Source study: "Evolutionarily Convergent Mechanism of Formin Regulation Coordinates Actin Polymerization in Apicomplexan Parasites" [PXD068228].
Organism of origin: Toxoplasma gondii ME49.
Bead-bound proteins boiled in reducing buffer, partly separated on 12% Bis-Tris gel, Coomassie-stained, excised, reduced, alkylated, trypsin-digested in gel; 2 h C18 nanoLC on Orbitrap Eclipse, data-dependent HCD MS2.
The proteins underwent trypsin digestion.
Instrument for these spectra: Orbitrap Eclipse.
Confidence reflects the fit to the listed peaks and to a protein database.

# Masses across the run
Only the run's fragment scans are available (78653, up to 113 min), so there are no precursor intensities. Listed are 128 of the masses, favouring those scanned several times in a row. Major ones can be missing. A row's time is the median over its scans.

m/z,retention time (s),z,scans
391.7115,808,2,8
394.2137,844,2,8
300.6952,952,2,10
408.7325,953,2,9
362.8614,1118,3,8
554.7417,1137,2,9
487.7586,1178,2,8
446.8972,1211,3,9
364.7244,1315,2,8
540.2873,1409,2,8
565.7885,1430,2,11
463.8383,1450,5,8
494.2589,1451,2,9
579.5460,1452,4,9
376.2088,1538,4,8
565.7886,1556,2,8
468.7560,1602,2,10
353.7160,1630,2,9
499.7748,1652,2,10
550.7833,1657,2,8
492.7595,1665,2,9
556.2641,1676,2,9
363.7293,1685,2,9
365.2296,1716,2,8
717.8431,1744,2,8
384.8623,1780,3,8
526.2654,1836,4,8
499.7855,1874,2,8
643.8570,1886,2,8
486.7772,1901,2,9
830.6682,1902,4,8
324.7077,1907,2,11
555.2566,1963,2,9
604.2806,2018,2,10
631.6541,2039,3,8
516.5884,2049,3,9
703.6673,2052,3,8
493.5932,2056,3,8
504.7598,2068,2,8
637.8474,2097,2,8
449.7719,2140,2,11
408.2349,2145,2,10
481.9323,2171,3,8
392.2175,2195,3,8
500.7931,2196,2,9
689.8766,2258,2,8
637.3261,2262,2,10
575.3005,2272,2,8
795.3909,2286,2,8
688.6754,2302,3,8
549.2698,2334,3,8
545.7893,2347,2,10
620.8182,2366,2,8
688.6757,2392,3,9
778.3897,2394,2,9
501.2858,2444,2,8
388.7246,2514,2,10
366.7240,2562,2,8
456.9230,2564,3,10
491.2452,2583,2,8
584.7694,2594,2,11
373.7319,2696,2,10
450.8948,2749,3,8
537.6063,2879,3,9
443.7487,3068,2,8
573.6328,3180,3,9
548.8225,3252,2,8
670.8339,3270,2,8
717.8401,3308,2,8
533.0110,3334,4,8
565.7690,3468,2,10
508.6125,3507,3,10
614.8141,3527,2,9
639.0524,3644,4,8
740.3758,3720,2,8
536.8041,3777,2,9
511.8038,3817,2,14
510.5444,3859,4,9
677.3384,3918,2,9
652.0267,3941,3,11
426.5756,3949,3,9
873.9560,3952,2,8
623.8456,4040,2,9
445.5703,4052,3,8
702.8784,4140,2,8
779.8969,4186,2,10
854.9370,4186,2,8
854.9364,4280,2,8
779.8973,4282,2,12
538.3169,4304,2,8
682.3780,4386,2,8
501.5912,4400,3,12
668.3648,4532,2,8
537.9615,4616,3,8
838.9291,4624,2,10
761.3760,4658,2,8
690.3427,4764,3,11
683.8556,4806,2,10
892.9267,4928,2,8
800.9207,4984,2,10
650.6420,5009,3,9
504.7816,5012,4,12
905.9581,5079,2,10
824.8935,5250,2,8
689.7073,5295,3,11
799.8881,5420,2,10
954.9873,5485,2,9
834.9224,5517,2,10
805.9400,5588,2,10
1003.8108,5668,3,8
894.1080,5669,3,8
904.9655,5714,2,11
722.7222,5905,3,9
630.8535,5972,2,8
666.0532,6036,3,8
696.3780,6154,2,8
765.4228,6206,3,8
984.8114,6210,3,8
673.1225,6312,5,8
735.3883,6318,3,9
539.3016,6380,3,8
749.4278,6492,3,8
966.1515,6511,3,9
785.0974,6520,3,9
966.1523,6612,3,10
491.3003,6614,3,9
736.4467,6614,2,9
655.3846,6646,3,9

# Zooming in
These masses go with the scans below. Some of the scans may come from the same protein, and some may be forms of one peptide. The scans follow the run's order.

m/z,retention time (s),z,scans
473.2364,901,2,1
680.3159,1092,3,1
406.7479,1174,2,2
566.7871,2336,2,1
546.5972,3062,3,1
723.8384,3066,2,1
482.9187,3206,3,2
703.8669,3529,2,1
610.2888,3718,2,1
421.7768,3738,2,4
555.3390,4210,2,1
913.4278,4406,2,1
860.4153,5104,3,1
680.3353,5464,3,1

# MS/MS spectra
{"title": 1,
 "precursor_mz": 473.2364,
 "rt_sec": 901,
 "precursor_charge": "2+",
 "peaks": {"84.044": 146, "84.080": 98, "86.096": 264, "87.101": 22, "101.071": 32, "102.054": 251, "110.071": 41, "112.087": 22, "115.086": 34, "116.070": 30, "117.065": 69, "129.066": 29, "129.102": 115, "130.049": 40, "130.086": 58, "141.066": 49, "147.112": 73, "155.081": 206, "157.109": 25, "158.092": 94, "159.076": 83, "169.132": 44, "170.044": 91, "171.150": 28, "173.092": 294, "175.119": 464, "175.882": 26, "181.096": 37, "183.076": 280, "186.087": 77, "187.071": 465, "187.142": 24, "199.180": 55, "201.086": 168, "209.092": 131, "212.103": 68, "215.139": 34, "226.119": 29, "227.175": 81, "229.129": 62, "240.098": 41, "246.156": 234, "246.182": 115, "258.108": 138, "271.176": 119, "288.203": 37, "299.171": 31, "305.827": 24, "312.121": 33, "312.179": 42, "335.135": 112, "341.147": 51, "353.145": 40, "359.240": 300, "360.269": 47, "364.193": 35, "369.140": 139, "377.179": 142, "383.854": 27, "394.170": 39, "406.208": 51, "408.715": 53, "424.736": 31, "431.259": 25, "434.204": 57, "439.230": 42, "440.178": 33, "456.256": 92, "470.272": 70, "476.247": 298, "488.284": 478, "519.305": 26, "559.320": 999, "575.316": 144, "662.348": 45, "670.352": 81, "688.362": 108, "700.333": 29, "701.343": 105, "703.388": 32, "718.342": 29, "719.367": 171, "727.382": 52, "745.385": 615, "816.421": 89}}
Proposed sequence: EAGEAEIAR
Reliability: 99%
Not ruled out: none found
Ion assignments: y5+ 559.320 | y7+ 745.385 | y4+ 488.284 | int(GE) 187.071 | y1+ 175.119 | y3+ 359.240 | a2+ 173.092 | b2-H2O+ 183.076 | Imm-L/I 86.096 | a1+ 102.054 | y2+ 246.156 | b2+ 201.086 | Imm-E-H2O 84.044 | b4-H2O+ 369.140 | b3+ 258.108 | y6+ 688.362 | y1-NH3+ 158.092 | y8+ 816.421 | int(GE-CO) 159.076 | y6-H2O+ 670.352 | y4-H2O+ 470.272 | y2-NH3+ 229.129 | y8++ 408.715 | b3-H2O+ 240.098 | y7-H2O++ 364.193 | b5-H2O+ 440.178 | int(AG-CO) 101.071 | int(AG) 129.066 | y1-H2O+ 157.109 | Imm-L/I 13C 87.101 | Imm-R-NH3 112.087

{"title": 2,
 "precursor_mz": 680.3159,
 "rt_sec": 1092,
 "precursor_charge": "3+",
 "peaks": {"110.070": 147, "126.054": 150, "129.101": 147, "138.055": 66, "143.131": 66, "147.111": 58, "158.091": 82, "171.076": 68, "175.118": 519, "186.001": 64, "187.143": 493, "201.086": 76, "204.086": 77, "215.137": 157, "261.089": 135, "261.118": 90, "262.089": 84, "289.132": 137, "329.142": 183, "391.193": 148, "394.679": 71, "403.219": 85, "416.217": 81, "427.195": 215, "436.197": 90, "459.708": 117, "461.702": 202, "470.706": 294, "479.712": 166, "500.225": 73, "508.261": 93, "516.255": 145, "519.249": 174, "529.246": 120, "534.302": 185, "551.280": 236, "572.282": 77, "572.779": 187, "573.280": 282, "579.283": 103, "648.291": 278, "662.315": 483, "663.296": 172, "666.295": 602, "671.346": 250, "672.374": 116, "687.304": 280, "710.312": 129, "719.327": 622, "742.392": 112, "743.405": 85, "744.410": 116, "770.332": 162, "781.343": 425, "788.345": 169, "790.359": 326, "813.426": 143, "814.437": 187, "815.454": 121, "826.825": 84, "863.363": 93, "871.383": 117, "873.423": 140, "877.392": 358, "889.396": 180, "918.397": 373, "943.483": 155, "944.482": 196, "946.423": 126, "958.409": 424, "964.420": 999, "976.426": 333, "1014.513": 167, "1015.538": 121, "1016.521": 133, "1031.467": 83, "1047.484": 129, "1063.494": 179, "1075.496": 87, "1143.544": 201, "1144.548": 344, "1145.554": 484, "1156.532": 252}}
Proposed sequence: RTDAEGGTTSVSSAAEQSER
Reliability: 99%
Not ruled out: none found
Ion assignments: y9+ 964.420 | y6+ 719.327 | y1+ 175.118 | b10-H2O+ 958.409 | y8+ 877.392 | b10+ 976.426 | y7+ 790.359 | b7+ 687.304 | y5+ 648.291 | b4-NH3+ 427.195 | int(AEQ) 329.142 | b9+ 889.396 | y10+ 1063.494 | y4+ 519.249 | b8+ 788.345 | b10-H2O++ 479.712 | b8-H2O+ 770.332 | y3+ 391.193 | y9-H2O+ 946.423 | b11-H2O++ 529.246 | b9-H2O+ 871.383 | b9-H2O++ 436.197 | b11+ 1075.496 | y1-NH3+ 158.091 | b8++ 394.679

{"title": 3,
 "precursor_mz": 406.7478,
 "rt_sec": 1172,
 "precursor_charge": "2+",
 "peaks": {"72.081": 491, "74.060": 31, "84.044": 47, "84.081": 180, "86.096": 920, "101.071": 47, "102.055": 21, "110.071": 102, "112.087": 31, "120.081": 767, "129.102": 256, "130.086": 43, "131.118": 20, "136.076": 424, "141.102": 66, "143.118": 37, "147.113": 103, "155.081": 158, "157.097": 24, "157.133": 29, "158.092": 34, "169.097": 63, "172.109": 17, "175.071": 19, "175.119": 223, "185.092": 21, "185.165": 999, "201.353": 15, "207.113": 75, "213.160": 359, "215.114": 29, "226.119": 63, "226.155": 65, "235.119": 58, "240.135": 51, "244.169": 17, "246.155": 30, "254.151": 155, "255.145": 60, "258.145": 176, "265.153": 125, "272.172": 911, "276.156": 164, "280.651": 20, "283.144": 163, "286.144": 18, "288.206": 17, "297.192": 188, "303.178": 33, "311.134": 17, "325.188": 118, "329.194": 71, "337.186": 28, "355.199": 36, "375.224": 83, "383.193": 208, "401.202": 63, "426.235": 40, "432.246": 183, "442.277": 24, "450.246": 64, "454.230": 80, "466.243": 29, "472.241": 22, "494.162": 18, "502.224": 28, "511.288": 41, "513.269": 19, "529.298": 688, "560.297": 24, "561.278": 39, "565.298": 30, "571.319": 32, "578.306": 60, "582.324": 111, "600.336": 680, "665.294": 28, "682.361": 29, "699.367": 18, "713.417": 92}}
Proposed sequence: VIAPGVEK
Reliability: 99%
Not ruled out: none found
Ion assignments: a2+ 185.165 | Imm-L/I 86.096 | y5+ 529.298 | y6+ 600.336 | Imm-V 72.081 | b2+ 213.160 | y1-H2O+ 129.102 | int(PGVE) 383.193 | y4+ 432.246 | Imm-K-NH3 84.081 | y2-H2O+ 258.145 | y2+ 276.156 | int(PG) 155.081 | int(PGV) 254.151 | y5++ 265.153 | int(APGV) 325.188 | y6-H2O+ 582.324 | y1+ 147.113 | y7+ 713.417 | y3+ 375.224 | int(AP-CO) 141.102 | int(APG) 226.119 | int(AP) 169.097 | Imm-E-H2O 84.044 | y1-NH3+ 130.086 | y5-H2O+ 511.288 | int(GV) 157.097 | Imm-E 102.055

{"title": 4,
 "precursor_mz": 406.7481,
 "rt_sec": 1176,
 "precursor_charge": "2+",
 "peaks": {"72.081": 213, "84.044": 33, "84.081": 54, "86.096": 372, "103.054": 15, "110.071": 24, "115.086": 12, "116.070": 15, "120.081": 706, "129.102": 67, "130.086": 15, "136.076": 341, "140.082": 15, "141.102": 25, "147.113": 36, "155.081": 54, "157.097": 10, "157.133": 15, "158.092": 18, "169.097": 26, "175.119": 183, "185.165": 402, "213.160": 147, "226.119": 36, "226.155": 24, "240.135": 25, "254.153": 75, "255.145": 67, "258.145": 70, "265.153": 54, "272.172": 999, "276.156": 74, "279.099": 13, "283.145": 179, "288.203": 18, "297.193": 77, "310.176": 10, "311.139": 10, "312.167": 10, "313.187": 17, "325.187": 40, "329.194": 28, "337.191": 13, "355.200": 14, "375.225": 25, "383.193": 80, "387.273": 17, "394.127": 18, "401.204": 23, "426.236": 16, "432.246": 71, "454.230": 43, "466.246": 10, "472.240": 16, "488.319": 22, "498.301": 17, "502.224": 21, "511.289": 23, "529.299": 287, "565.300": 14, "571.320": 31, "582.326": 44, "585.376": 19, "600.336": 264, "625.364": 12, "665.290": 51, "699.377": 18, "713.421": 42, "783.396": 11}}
Same precursor as scan 3 and at about the same time. Recurring here: scan 3's y1+, y2+, y3+, y4+, y5+, y5++, y6+ and y7+.
Proposed sequence: VIAPGVEK
Reliability: 99%
Not ruled out: none found
Ion assignments: a2+ 185.165 | Imm-L/I 86.096 | y5+ 529.299 | y6+ 600.336 | Imm-V 72.081 | b2+ 213.160 | int(PGVE) 383.193 | int(PGV) 254.153 | y2+ 276.156 | y4+ 432.246 | y2-H2O+ 258.145 | y1-H2O+ 129.102 | y5++ 265.153 | Imm-K-NH3 84.081 | y6-H2O+ 582.326 | y7+ 713.421 | int(APGV) 325.187 | y1+ 147.113 | int(APG) 226.119 | Imm-E-H2O 84.044 | y3+ 375.225 | y5-H2O+ 511.289 | y1-NH3+ 130.086

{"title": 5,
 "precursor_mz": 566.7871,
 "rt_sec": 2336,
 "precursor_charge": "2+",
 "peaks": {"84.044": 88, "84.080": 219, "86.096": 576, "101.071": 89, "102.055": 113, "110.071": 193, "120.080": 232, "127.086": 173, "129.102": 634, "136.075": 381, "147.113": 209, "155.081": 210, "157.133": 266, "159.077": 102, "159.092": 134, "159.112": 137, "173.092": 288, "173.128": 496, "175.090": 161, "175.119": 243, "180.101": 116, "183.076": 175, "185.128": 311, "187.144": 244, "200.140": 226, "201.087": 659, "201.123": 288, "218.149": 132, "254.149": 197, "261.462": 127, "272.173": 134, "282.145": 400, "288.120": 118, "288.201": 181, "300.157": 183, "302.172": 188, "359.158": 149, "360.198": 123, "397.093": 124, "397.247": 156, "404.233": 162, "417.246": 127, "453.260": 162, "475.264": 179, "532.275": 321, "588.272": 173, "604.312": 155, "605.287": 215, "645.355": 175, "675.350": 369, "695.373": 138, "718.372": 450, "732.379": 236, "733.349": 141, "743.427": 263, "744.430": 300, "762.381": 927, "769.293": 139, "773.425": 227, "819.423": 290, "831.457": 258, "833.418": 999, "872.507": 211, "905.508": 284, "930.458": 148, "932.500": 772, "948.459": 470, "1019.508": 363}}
Proposed sequence: EAVASAEAWAK
Reliability: 99%
Not ruled out: none found
Ion assignments: y8+ 833.418 | y7+ 762.381 | y9+ 932.500 | b2+ 201.087 | y1-H2O+ 129.102 | b3-H2O+ 282.145 | y6+ 675.350 | y2-NH3+ 201.123 | a2+ 173.092 | y2-H2O+ 200.140 | Imm-K-NH3 84.080 | y1+ 147.113 | b3+ 300.157 | y4+ 475.264 | b2-H2O+ 183.076 | y3+ 404.233 | y5+ 604.312 | int(ASAE) 359.158 | Imm-W 159.092 | y2+ 218.149 | int(SAE) 288.120 | a1+ 102.055 | Imm-E-H2O 84.044

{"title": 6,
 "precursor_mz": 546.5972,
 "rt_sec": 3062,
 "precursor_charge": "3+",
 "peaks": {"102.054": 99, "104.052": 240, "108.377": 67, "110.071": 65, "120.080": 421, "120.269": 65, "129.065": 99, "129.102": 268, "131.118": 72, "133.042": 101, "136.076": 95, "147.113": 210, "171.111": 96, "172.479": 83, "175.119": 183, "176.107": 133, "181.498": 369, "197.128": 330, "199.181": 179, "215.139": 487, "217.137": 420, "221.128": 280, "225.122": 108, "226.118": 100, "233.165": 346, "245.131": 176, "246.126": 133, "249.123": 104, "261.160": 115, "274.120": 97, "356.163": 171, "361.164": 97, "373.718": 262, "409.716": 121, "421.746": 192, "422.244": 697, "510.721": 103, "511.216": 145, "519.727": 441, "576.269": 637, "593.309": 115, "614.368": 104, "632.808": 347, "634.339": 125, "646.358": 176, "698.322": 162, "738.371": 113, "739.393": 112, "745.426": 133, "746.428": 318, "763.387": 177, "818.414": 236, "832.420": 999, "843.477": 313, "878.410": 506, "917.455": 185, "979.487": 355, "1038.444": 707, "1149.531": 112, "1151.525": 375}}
Proposed sequence: EIMLLC(cam)DEEETKK
Reliability: 99%
Not ruled out: none found
Ion assignments: y8+ 1038.444 | y9++ 576.269 | y7+ 878.410 | a2+ 215.139 | y8++ 519.727 | y9+ 1151.525 | y10++ 632.808 | y1-H2O+ 129.102 | Imm-M 104.052 | y1+ 147.113 | y6+ 763.387 | b3-H2O+ 356.163 | y11++ 698.322 | y8-NH3++ 511.216 | y5+ 634.339 | b2-H2O+ 225.122 | y8-H2O++ 510.721 | Imm-C(cam) 133.042 | a1+ 102.054

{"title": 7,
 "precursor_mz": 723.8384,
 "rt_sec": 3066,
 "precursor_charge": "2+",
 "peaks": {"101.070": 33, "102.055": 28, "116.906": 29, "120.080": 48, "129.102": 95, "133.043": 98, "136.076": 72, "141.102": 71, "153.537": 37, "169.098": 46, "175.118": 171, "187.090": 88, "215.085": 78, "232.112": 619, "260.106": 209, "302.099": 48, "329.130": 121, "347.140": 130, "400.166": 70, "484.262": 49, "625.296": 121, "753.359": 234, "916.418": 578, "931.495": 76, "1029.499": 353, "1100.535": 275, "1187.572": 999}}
Proposed sequence: C(cam)VSALYQSYAER
Reliability: 99%
Not ruled out: none found
Ion assignments: y10+ 1187.572 | a2+ 232.112 | y7+ 916.418 | y8+ 1029.499 | y9+ 1100.535 | y6+ 753.359 | b2+ 260.106 | y1+ 175.118 | b3+ 347.140 | b3-H2O+ 329.130 | y5+ 625.296 | a1+ 133.043 | Imm-Y 136.076 | b4-H2O+ 400.166 | Imm-Q 101.070 | Imm-E 102.055

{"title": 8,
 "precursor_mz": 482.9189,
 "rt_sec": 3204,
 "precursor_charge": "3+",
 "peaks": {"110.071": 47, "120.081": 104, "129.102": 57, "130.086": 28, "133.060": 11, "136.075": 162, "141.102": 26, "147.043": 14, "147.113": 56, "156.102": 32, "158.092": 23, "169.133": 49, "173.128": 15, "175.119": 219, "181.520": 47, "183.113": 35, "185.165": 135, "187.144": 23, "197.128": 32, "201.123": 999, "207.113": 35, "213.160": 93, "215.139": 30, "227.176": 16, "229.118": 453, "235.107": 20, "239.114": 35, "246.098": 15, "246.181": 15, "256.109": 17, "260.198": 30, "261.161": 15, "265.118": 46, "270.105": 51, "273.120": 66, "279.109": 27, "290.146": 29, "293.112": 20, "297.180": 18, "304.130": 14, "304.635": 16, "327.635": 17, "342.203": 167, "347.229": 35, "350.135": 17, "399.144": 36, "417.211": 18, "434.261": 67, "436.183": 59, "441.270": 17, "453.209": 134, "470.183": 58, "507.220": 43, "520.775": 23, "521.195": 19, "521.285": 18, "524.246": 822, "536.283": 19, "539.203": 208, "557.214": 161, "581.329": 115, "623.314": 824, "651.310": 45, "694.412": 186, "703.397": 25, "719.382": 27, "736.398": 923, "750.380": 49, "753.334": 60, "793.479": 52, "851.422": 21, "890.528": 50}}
Proposed sequence: HTC(cam)ASPVLFSSLK
Reliability: 99%
Not ruled out: none found
Ion assignments: b5-H2O+ 539.203 | y6+ 694.412 | b5+ 557.214 | y5+ 581.329 | Imm-F 120.081 | y4+ 434.261 | b7+ 753.334 | b4+ 470.183 | y1-H2O+ 129.102 | y1+ 147.113 | y7+ 793.479 | b5-H2O++ 270.105 | y8+ 890.528 | Imm-H 110.071 | b3+ 399.144 | y3+ 347.229 | b2+ 239.114 | y2+ 260.198 | y1-NH3+ 130.086 | b5++ 279.109 | b6++ 327.635
Probably co-isolated: DILVAYDR/2 at m/z 482.76, with y1+ 175.119 | b2+ 229.118 | y2+ 290.146 | b3+ 342.203 | b4+ 441.270 | y3+ 453.209 | y4+ 524.246 | y5+ 623.314 | y6+ 736.398

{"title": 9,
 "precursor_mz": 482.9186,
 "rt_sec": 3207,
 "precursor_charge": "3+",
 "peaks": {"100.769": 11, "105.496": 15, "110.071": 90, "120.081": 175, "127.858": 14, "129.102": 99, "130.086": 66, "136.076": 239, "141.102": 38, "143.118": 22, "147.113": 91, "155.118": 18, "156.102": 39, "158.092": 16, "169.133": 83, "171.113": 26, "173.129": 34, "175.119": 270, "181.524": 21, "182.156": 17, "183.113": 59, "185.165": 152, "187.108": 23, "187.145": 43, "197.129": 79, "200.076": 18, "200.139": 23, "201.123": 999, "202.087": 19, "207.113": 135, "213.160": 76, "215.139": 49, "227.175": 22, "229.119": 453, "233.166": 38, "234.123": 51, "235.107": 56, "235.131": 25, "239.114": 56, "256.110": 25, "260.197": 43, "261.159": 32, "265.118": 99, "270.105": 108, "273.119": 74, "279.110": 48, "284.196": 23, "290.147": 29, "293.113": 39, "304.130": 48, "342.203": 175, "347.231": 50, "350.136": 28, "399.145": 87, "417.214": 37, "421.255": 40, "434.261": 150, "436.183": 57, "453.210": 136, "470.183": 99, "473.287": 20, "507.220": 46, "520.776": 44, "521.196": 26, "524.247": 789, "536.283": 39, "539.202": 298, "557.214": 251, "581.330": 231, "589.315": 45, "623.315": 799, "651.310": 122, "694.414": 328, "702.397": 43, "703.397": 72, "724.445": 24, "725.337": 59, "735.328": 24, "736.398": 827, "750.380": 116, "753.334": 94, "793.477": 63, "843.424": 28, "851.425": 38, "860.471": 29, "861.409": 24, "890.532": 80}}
Same precursor as scan 8 and at about the same time. Shared peaks include scan 8's y1+, y2+, y3+, y4+, y5+, y6+, y7+ and y8+.
Proposed sequence: HTC(cam)ASPVLFSSLK
Reliability: 99%
Not ruled out: none found
Ion assignments: y6+ 694.414 | b5-H2O+ 539.202 | b5+ 557.214 | y5+ 581.330 | Imm-F 120.081 | y4+ 434.261 | b5-H2O++ 270.105 | y1-H2O+ 129.102 | b4+ 470.183 | b7+ 753.334 | y1+ 147.113 | Imm-H 110.071 | b3+ 399.145 | y8+ 890.532 | y1-NH3+ 130.086 | y7+ 793.477 | a7+ 725.337 | b2+ 239.114 | y3+ 347.231 | b5++ 279.110 | y2+ 260.197 | b7-H2O+ 735.328 | b3++ 200.076
Probably co-isolated: DILVAYDR/2 at m/z 482.76, with y1+ 175.119 | b2+ 229.119 | y2+ 290.147 | b3+ 342.203 | y3+ 453.210 | y4+ 524.247 | y5+ 623.315 | y6+ 736.398

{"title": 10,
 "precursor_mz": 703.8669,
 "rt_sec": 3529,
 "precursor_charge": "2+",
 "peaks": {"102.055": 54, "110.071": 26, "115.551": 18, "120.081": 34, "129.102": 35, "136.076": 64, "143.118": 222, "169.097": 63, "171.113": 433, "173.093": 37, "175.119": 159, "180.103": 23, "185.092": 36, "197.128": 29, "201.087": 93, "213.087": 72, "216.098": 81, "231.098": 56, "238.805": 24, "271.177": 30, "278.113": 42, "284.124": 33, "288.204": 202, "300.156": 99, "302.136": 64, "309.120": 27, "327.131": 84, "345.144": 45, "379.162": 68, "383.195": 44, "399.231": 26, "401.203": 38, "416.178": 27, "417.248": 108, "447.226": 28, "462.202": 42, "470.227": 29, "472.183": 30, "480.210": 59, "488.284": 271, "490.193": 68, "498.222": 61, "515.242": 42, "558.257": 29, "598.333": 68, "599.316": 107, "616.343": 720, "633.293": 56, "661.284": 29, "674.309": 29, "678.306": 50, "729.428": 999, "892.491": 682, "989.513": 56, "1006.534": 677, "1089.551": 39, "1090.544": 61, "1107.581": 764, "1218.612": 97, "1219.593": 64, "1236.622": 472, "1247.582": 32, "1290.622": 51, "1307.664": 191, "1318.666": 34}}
Proposed sequence: VAETNYIQAELR
Reliability: 99%
Not ruled out: none found
Ion assignments: y6+ 729.428 | y9+ 1107.581 | y5+ 616.343 | y7+ 892.491 | y8+ 1006.534 | y10+ 1236.622 | b2+ 171.113 | y4+ 488.284 | a2+ 143.118 | y2+ 288.204 | y11+ 1307.664 | y1+ 175.119 | y3+ 417.248 | y5-NH3+ 599.316 | b3+ 300.156 | y10-H2O+ 1218.612 | int(AE) 201.087 | int(ETN-H2O) 327.131 | int(TN) 216.098 | int(ET-H2O) 213.087 | y5-H2O+ 598.333 | int(TNY) 379.162 | y10-NH3+ 1219.593 | Imm-Y 136.076 | int(AET) 302.136 | b5-NH3+ 498.222 | int(ET) 231.098 | y8-NH3+ 989.513 | Imm-E 102.055 | b6+ 678.306 | int(ETN) 345.144 | b4-H2O+ 383.195 | b5+ 515.242 | int(NY) 278.113 | b4+ 401.203 | int(AE-CO) 173.093 | int(AET-H2O) 284.124 | y2-NH3+ 271.177 | b6-NH3+ 661.284 | int(AETN) 416.178

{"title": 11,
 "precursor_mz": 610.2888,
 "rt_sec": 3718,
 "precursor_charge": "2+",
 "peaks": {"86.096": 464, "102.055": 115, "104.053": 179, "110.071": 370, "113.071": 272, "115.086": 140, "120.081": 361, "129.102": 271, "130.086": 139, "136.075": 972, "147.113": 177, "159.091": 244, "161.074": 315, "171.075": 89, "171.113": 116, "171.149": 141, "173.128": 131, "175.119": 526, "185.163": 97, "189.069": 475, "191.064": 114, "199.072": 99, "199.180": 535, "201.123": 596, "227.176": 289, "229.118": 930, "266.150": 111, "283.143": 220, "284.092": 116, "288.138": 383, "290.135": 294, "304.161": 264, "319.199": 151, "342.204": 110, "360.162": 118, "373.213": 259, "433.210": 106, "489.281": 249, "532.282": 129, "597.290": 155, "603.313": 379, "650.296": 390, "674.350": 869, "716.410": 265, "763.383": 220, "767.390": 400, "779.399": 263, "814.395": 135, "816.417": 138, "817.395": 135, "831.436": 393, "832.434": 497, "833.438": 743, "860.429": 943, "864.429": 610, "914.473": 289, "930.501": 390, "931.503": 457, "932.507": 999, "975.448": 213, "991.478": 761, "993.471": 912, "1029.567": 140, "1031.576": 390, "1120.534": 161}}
Proposed sequence: VEMWAAVEER
Reliability: 90%
Not ruled out: none found
Ion assignments: y7+ 860.429 | b2+ 229.118 | y6+ 674.350 | y8+ 991.478 | a2+ 201.123 | y1+ 175.119 | y5+ 603.313 | y2+ 304.161 | Imm-W 159.091 | Imm-M 104.053 | y9+ 1120.534 | y4+ 532.282 | b3+ 360.162 | Imm-E 102.055 | y3+ 433.210

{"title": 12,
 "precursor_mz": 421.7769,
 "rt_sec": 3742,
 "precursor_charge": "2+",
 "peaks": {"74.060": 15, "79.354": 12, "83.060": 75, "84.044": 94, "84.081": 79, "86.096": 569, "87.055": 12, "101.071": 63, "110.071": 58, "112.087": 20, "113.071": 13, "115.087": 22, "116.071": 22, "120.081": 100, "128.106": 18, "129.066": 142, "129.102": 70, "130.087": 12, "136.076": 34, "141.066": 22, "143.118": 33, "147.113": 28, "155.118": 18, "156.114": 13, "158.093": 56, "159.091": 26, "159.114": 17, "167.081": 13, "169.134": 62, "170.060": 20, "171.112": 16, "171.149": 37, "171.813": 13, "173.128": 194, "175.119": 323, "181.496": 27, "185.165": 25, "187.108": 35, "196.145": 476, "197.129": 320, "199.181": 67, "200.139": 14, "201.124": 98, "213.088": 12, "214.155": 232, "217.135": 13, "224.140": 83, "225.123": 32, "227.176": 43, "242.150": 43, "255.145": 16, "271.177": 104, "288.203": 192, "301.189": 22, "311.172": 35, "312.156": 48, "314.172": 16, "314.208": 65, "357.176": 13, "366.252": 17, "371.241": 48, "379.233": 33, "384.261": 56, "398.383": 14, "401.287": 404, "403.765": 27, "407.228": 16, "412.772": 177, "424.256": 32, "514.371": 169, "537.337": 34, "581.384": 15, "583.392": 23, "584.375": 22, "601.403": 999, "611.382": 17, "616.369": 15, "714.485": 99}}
Proposed sequence: QLLSLLR
Reliability: 85%
Not ruled out: none found
Ion assignments: y5+ 601.403 | Imm-L/I 86.096 | y3+ 401.287 | y1+ 175.119 | a2+ 214.155 | int(LS-CO) 173.128 | y2+ 288.203 | prec-H2O++ 412.772 | y2-NH3+ 271.177 | y6+ 714.485 | int(LS) 201.124 | Imm-Q-NH3 84.044 | b2-H2O+ 224.140 | int(LL-CO) 199.181 | int(LLS) 314.208 | a1+ 101.071 | y1-NH3+ 158.093 | y3-NH3+ 384.261 | int(LL) 227.176 | b2+ 242.150 | b5-H2O+ 537.337 | b2-NH3+ 225.123 | b4-H2O+ 424.256 | y5-H2O+ 583.392 | y5-NH3+ 584.375 | Imm-R-NH3 112.087

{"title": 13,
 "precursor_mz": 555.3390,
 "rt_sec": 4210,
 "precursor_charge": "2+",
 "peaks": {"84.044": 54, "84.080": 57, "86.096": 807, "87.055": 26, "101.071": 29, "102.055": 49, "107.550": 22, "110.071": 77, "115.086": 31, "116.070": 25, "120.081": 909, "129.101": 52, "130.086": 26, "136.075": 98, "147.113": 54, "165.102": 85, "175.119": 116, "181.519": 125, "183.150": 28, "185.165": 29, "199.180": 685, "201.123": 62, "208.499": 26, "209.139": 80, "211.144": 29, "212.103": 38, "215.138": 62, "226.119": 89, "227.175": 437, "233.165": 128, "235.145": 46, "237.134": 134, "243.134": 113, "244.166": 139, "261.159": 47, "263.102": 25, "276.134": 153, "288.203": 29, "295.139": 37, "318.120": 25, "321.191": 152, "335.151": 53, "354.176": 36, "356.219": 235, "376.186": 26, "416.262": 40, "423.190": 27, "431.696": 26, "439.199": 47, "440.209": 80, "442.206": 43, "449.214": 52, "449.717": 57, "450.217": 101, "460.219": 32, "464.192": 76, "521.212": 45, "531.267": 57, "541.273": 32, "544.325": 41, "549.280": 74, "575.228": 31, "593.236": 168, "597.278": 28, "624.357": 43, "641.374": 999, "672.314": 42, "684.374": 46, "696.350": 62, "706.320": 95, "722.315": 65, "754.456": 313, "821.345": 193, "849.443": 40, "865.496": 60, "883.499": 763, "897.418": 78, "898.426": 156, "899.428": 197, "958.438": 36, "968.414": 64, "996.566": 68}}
Proposed sequence: LLELPQQLR
Reliability: 99%
Not ruled out: none found
Ion assignments: y5+ 641.374 | Imm-L/I 86.096 | y7+ 883.499 | a2+ 199.180 | b2+ 227.175 | y6+ 754.456 | b3+ 356.219 | y5++ 321.191 | y1+ 175.119 | int(LE) 243.134 | int(PQ) 226.119 | int(LE-CO) 215.138 | y7-H2O+ 865.496 | Imm-E-H2O 84.044 | Imm-E 102.055 | y4+ 544.325 | y3+ 416.262 | int(PQQ) 354.176 | int(LP) 211.144 | Imm-Q 101.071 | y2+ 288.203 | int(LP-CO) 183.150

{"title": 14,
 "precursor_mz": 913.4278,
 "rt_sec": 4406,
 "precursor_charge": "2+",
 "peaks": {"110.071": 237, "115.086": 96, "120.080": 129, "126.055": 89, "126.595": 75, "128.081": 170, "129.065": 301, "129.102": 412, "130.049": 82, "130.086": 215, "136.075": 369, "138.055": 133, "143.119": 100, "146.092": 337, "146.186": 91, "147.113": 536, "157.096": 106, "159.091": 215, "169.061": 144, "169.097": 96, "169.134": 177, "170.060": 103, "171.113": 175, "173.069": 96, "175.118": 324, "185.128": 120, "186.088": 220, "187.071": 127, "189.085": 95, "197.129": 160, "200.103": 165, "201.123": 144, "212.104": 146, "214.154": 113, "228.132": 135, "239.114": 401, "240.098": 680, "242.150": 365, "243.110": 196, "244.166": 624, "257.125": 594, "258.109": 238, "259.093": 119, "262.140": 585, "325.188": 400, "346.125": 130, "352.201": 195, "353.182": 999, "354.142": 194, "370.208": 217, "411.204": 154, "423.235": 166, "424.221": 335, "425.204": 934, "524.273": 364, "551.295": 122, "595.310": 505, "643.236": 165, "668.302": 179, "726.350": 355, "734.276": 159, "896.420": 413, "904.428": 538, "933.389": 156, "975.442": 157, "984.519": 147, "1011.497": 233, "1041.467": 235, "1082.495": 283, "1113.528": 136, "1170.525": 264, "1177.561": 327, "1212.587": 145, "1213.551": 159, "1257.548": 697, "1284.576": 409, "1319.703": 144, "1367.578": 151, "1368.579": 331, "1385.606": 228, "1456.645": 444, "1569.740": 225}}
Proposed sequence: QQLAQSEEWMAVYDK
Reliability: 99%
Not ruled out: none found
Ion assignments: b3-NH3+ 353.182 | y3+ 425.204 | y10+ 1257.548 | b2-NH3+ 240.098 | b2+ 257.125 | y2+ 262.140 | prec-H2O++ 904.428 | y1+ 147.113 | y5+ 595.310 | y12+ 1456.645 | b8-H2O+ 896.420 | y1-H2O+ 129.102 | b11-H2O+ 1284.576 | b2-H2O+ 239.114 | Imm-Y 136.075 | int(QL) 242.150 | y4+ 524.273 | y6+ 726.350 | b4-NH3+ 424.221 | y11-NH3+ 1368.579 | b9-H2O+ 1082.495 | y9+ 1170.525 | y8+ 1041.467 | y11+ 1385.606 | y13+ 1569.740 | b3+ 370.208 | Imm-W 159.091 | y1-NH3+ 130.086 | b3-H2O+ 352.201 | int(AV) 171.113 | b4-H2O+ 423.235 | int(AQ) 200.103 | int(SEE) 346.125 | b5-H2O+ 551.295 | int(LA) 185.128 | int(EE) 259.093 | int(QL-CO) 214.154 | int(AV-CO) 143.119

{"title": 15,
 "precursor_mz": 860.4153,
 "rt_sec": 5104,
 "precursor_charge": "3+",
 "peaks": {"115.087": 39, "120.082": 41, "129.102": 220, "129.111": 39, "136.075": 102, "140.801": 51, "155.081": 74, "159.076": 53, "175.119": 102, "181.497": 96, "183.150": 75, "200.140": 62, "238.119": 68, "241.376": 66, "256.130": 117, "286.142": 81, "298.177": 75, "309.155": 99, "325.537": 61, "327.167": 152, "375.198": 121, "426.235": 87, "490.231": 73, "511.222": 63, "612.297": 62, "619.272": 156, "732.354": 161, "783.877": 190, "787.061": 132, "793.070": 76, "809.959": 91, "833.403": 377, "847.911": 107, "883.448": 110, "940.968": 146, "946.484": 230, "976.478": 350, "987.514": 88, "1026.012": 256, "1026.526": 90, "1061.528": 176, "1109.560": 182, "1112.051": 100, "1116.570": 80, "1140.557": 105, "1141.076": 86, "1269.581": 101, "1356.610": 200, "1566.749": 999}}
Proposed sequence: DSPGTAVADAKPLSC(cam)YLTLEDAER
Reliability: 99%
Not ruled out: none found
Ion assignments: y13+ 1566.749 | y7+ 833.403 | y17++ 976.478 | y18++ 1026.012 | y8+ 946.484 | y11+ 1356.610 | y13++ 783.877 | y9+ 1109.560 | y19++ 1061.528 | y6+ 732.354 | y5+ 619.272 | int(PGTA) 327.167 | y16++ 940.968 | y3+ 375.198 | int(PGT) 256.130 | y15++ 883.448 | y21++ 1140.557 | y1+ 175.119 | Imm-Y 136.075 | y10+ 1269.581 | y20++ 1112.051 | int(PGTAV) 426.235 | int(VAD) 286.142 | int(PLS) 298.177 | int(PG) 155.081 | y4+ 490.231 | int(PGT-H2O) 238.119 | b6-H2O+ 511.222 | int(AK) 200.140 | int(GT) 159.076

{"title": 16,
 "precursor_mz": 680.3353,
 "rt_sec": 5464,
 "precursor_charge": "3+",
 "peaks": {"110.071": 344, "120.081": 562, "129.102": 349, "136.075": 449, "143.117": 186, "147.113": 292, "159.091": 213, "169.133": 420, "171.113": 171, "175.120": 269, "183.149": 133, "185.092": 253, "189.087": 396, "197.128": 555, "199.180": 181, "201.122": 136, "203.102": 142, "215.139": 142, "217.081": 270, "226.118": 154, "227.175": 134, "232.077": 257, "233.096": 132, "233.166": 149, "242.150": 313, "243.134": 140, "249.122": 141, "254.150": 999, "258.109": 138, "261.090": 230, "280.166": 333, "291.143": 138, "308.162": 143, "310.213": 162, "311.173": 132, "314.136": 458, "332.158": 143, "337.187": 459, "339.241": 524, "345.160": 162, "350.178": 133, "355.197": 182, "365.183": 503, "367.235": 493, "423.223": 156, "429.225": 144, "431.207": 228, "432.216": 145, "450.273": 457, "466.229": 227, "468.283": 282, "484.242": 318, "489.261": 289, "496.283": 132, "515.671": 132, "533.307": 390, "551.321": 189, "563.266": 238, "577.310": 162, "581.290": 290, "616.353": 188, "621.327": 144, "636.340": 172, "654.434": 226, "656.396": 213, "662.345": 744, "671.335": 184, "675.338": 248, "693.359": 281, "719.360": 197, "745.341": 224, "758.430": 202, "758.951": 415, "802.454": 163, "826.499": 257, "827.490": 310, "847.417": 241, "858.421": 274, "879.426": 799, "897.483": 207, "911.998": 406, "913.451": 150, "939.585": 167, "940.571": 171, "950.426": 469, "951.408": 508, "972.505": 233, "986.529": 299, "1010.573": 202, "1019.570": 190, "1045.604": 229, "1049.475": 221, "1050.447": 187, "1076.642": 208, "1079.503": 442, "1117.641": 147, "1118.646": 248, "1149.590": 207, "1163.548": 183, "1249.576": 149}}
Proposed sequence: AC(cam)LFAVGAGLEAGEAQAFEK
Reliability: 99%
Not ruled out: none found
Ion assignments: y8+ 879.426 | b6+ 662.345 | Imm-F 120.081 | y10+ 1079.503 | y1-H2O+ 129.102 | y1+ 147.113 | y6+ 693.359 | b2+ 232.077 | y6-H2O+ 675.338 | b9+ 847.417 | b5+ 563.266 | y8-H2O++ 431.207 | b7+ 719.360 | b3+ 345.160 | y3+ 423.223

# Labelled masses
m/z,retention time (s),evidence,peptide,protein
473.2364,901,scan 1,EAGEAEIAR,PLU-1 family protein (A0A7J6KE32)
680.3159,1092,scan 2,RTDAEGGTTSVSSAAEQSER,PLU-1 family protein (A0A7J6KE32)
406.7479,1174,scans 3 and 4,VIAPGVEK,PLU-1 family protein (A0A7J6KE32)
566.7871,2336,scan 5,EAVASAEAWAK,PLU-1 family protein (A0A7J6KE32)
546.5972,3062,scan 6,EIMLLC(cam)DEEETKK,PLU-1 family protein (A0A7J6KE32)
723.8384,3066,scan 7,C(cam)VSALYQSYAER,PLU-1 family protein (A0A7J6KE32)
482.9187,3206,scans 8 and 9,HTC(cam)ASPVLFSSLK,PLU-1 family protein (A0A7J6KE32)
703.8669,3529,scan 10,VAETNYIQAELR,PLU-1 family protein (A0A7J6KE32)
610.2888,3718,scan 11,VEMWAAVEER,PLU-1 family protein (A0A7J6KE32)
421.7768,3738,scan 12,QLLSLLR,PLU-1 family protein (A0A7J6KE32)
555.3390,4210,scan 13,LLELPQQLR,PLU-1 family protein (A0A7J6KE32)
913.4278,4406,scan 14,QQLAQSEEWMAVYDK,PLU-1 family protein (A0A7J6KE32)
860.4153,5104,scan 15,DSPGTAVADAKPLSC(cam)YLTLEDAER,PLU-1 family protein (A0A7J6KE32)
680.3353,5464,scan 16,AC(cam)LFAVGAGLEAGEAQAFEK,PLU-1 family protein (A0A7J6KE32)

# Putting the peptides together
- Scans 1, 2, 3, 4, 5, 6, 7, 8, 9, 10, 11, 12, 13, 14, 15 and 16: 14 peptides of PLU-1 family protein (TGRH88_004610, A0A7J6KE32). These scans cover residues 2076-2088, 2104-2113, 2165-2175, 2202-2209, 2212-2235, 2464-2487, 2519-2530, 2532-2551, 2558-2570, 2632-2651, 2688-2696, 2734-2745 and 2752-2758 of its 8088 residues.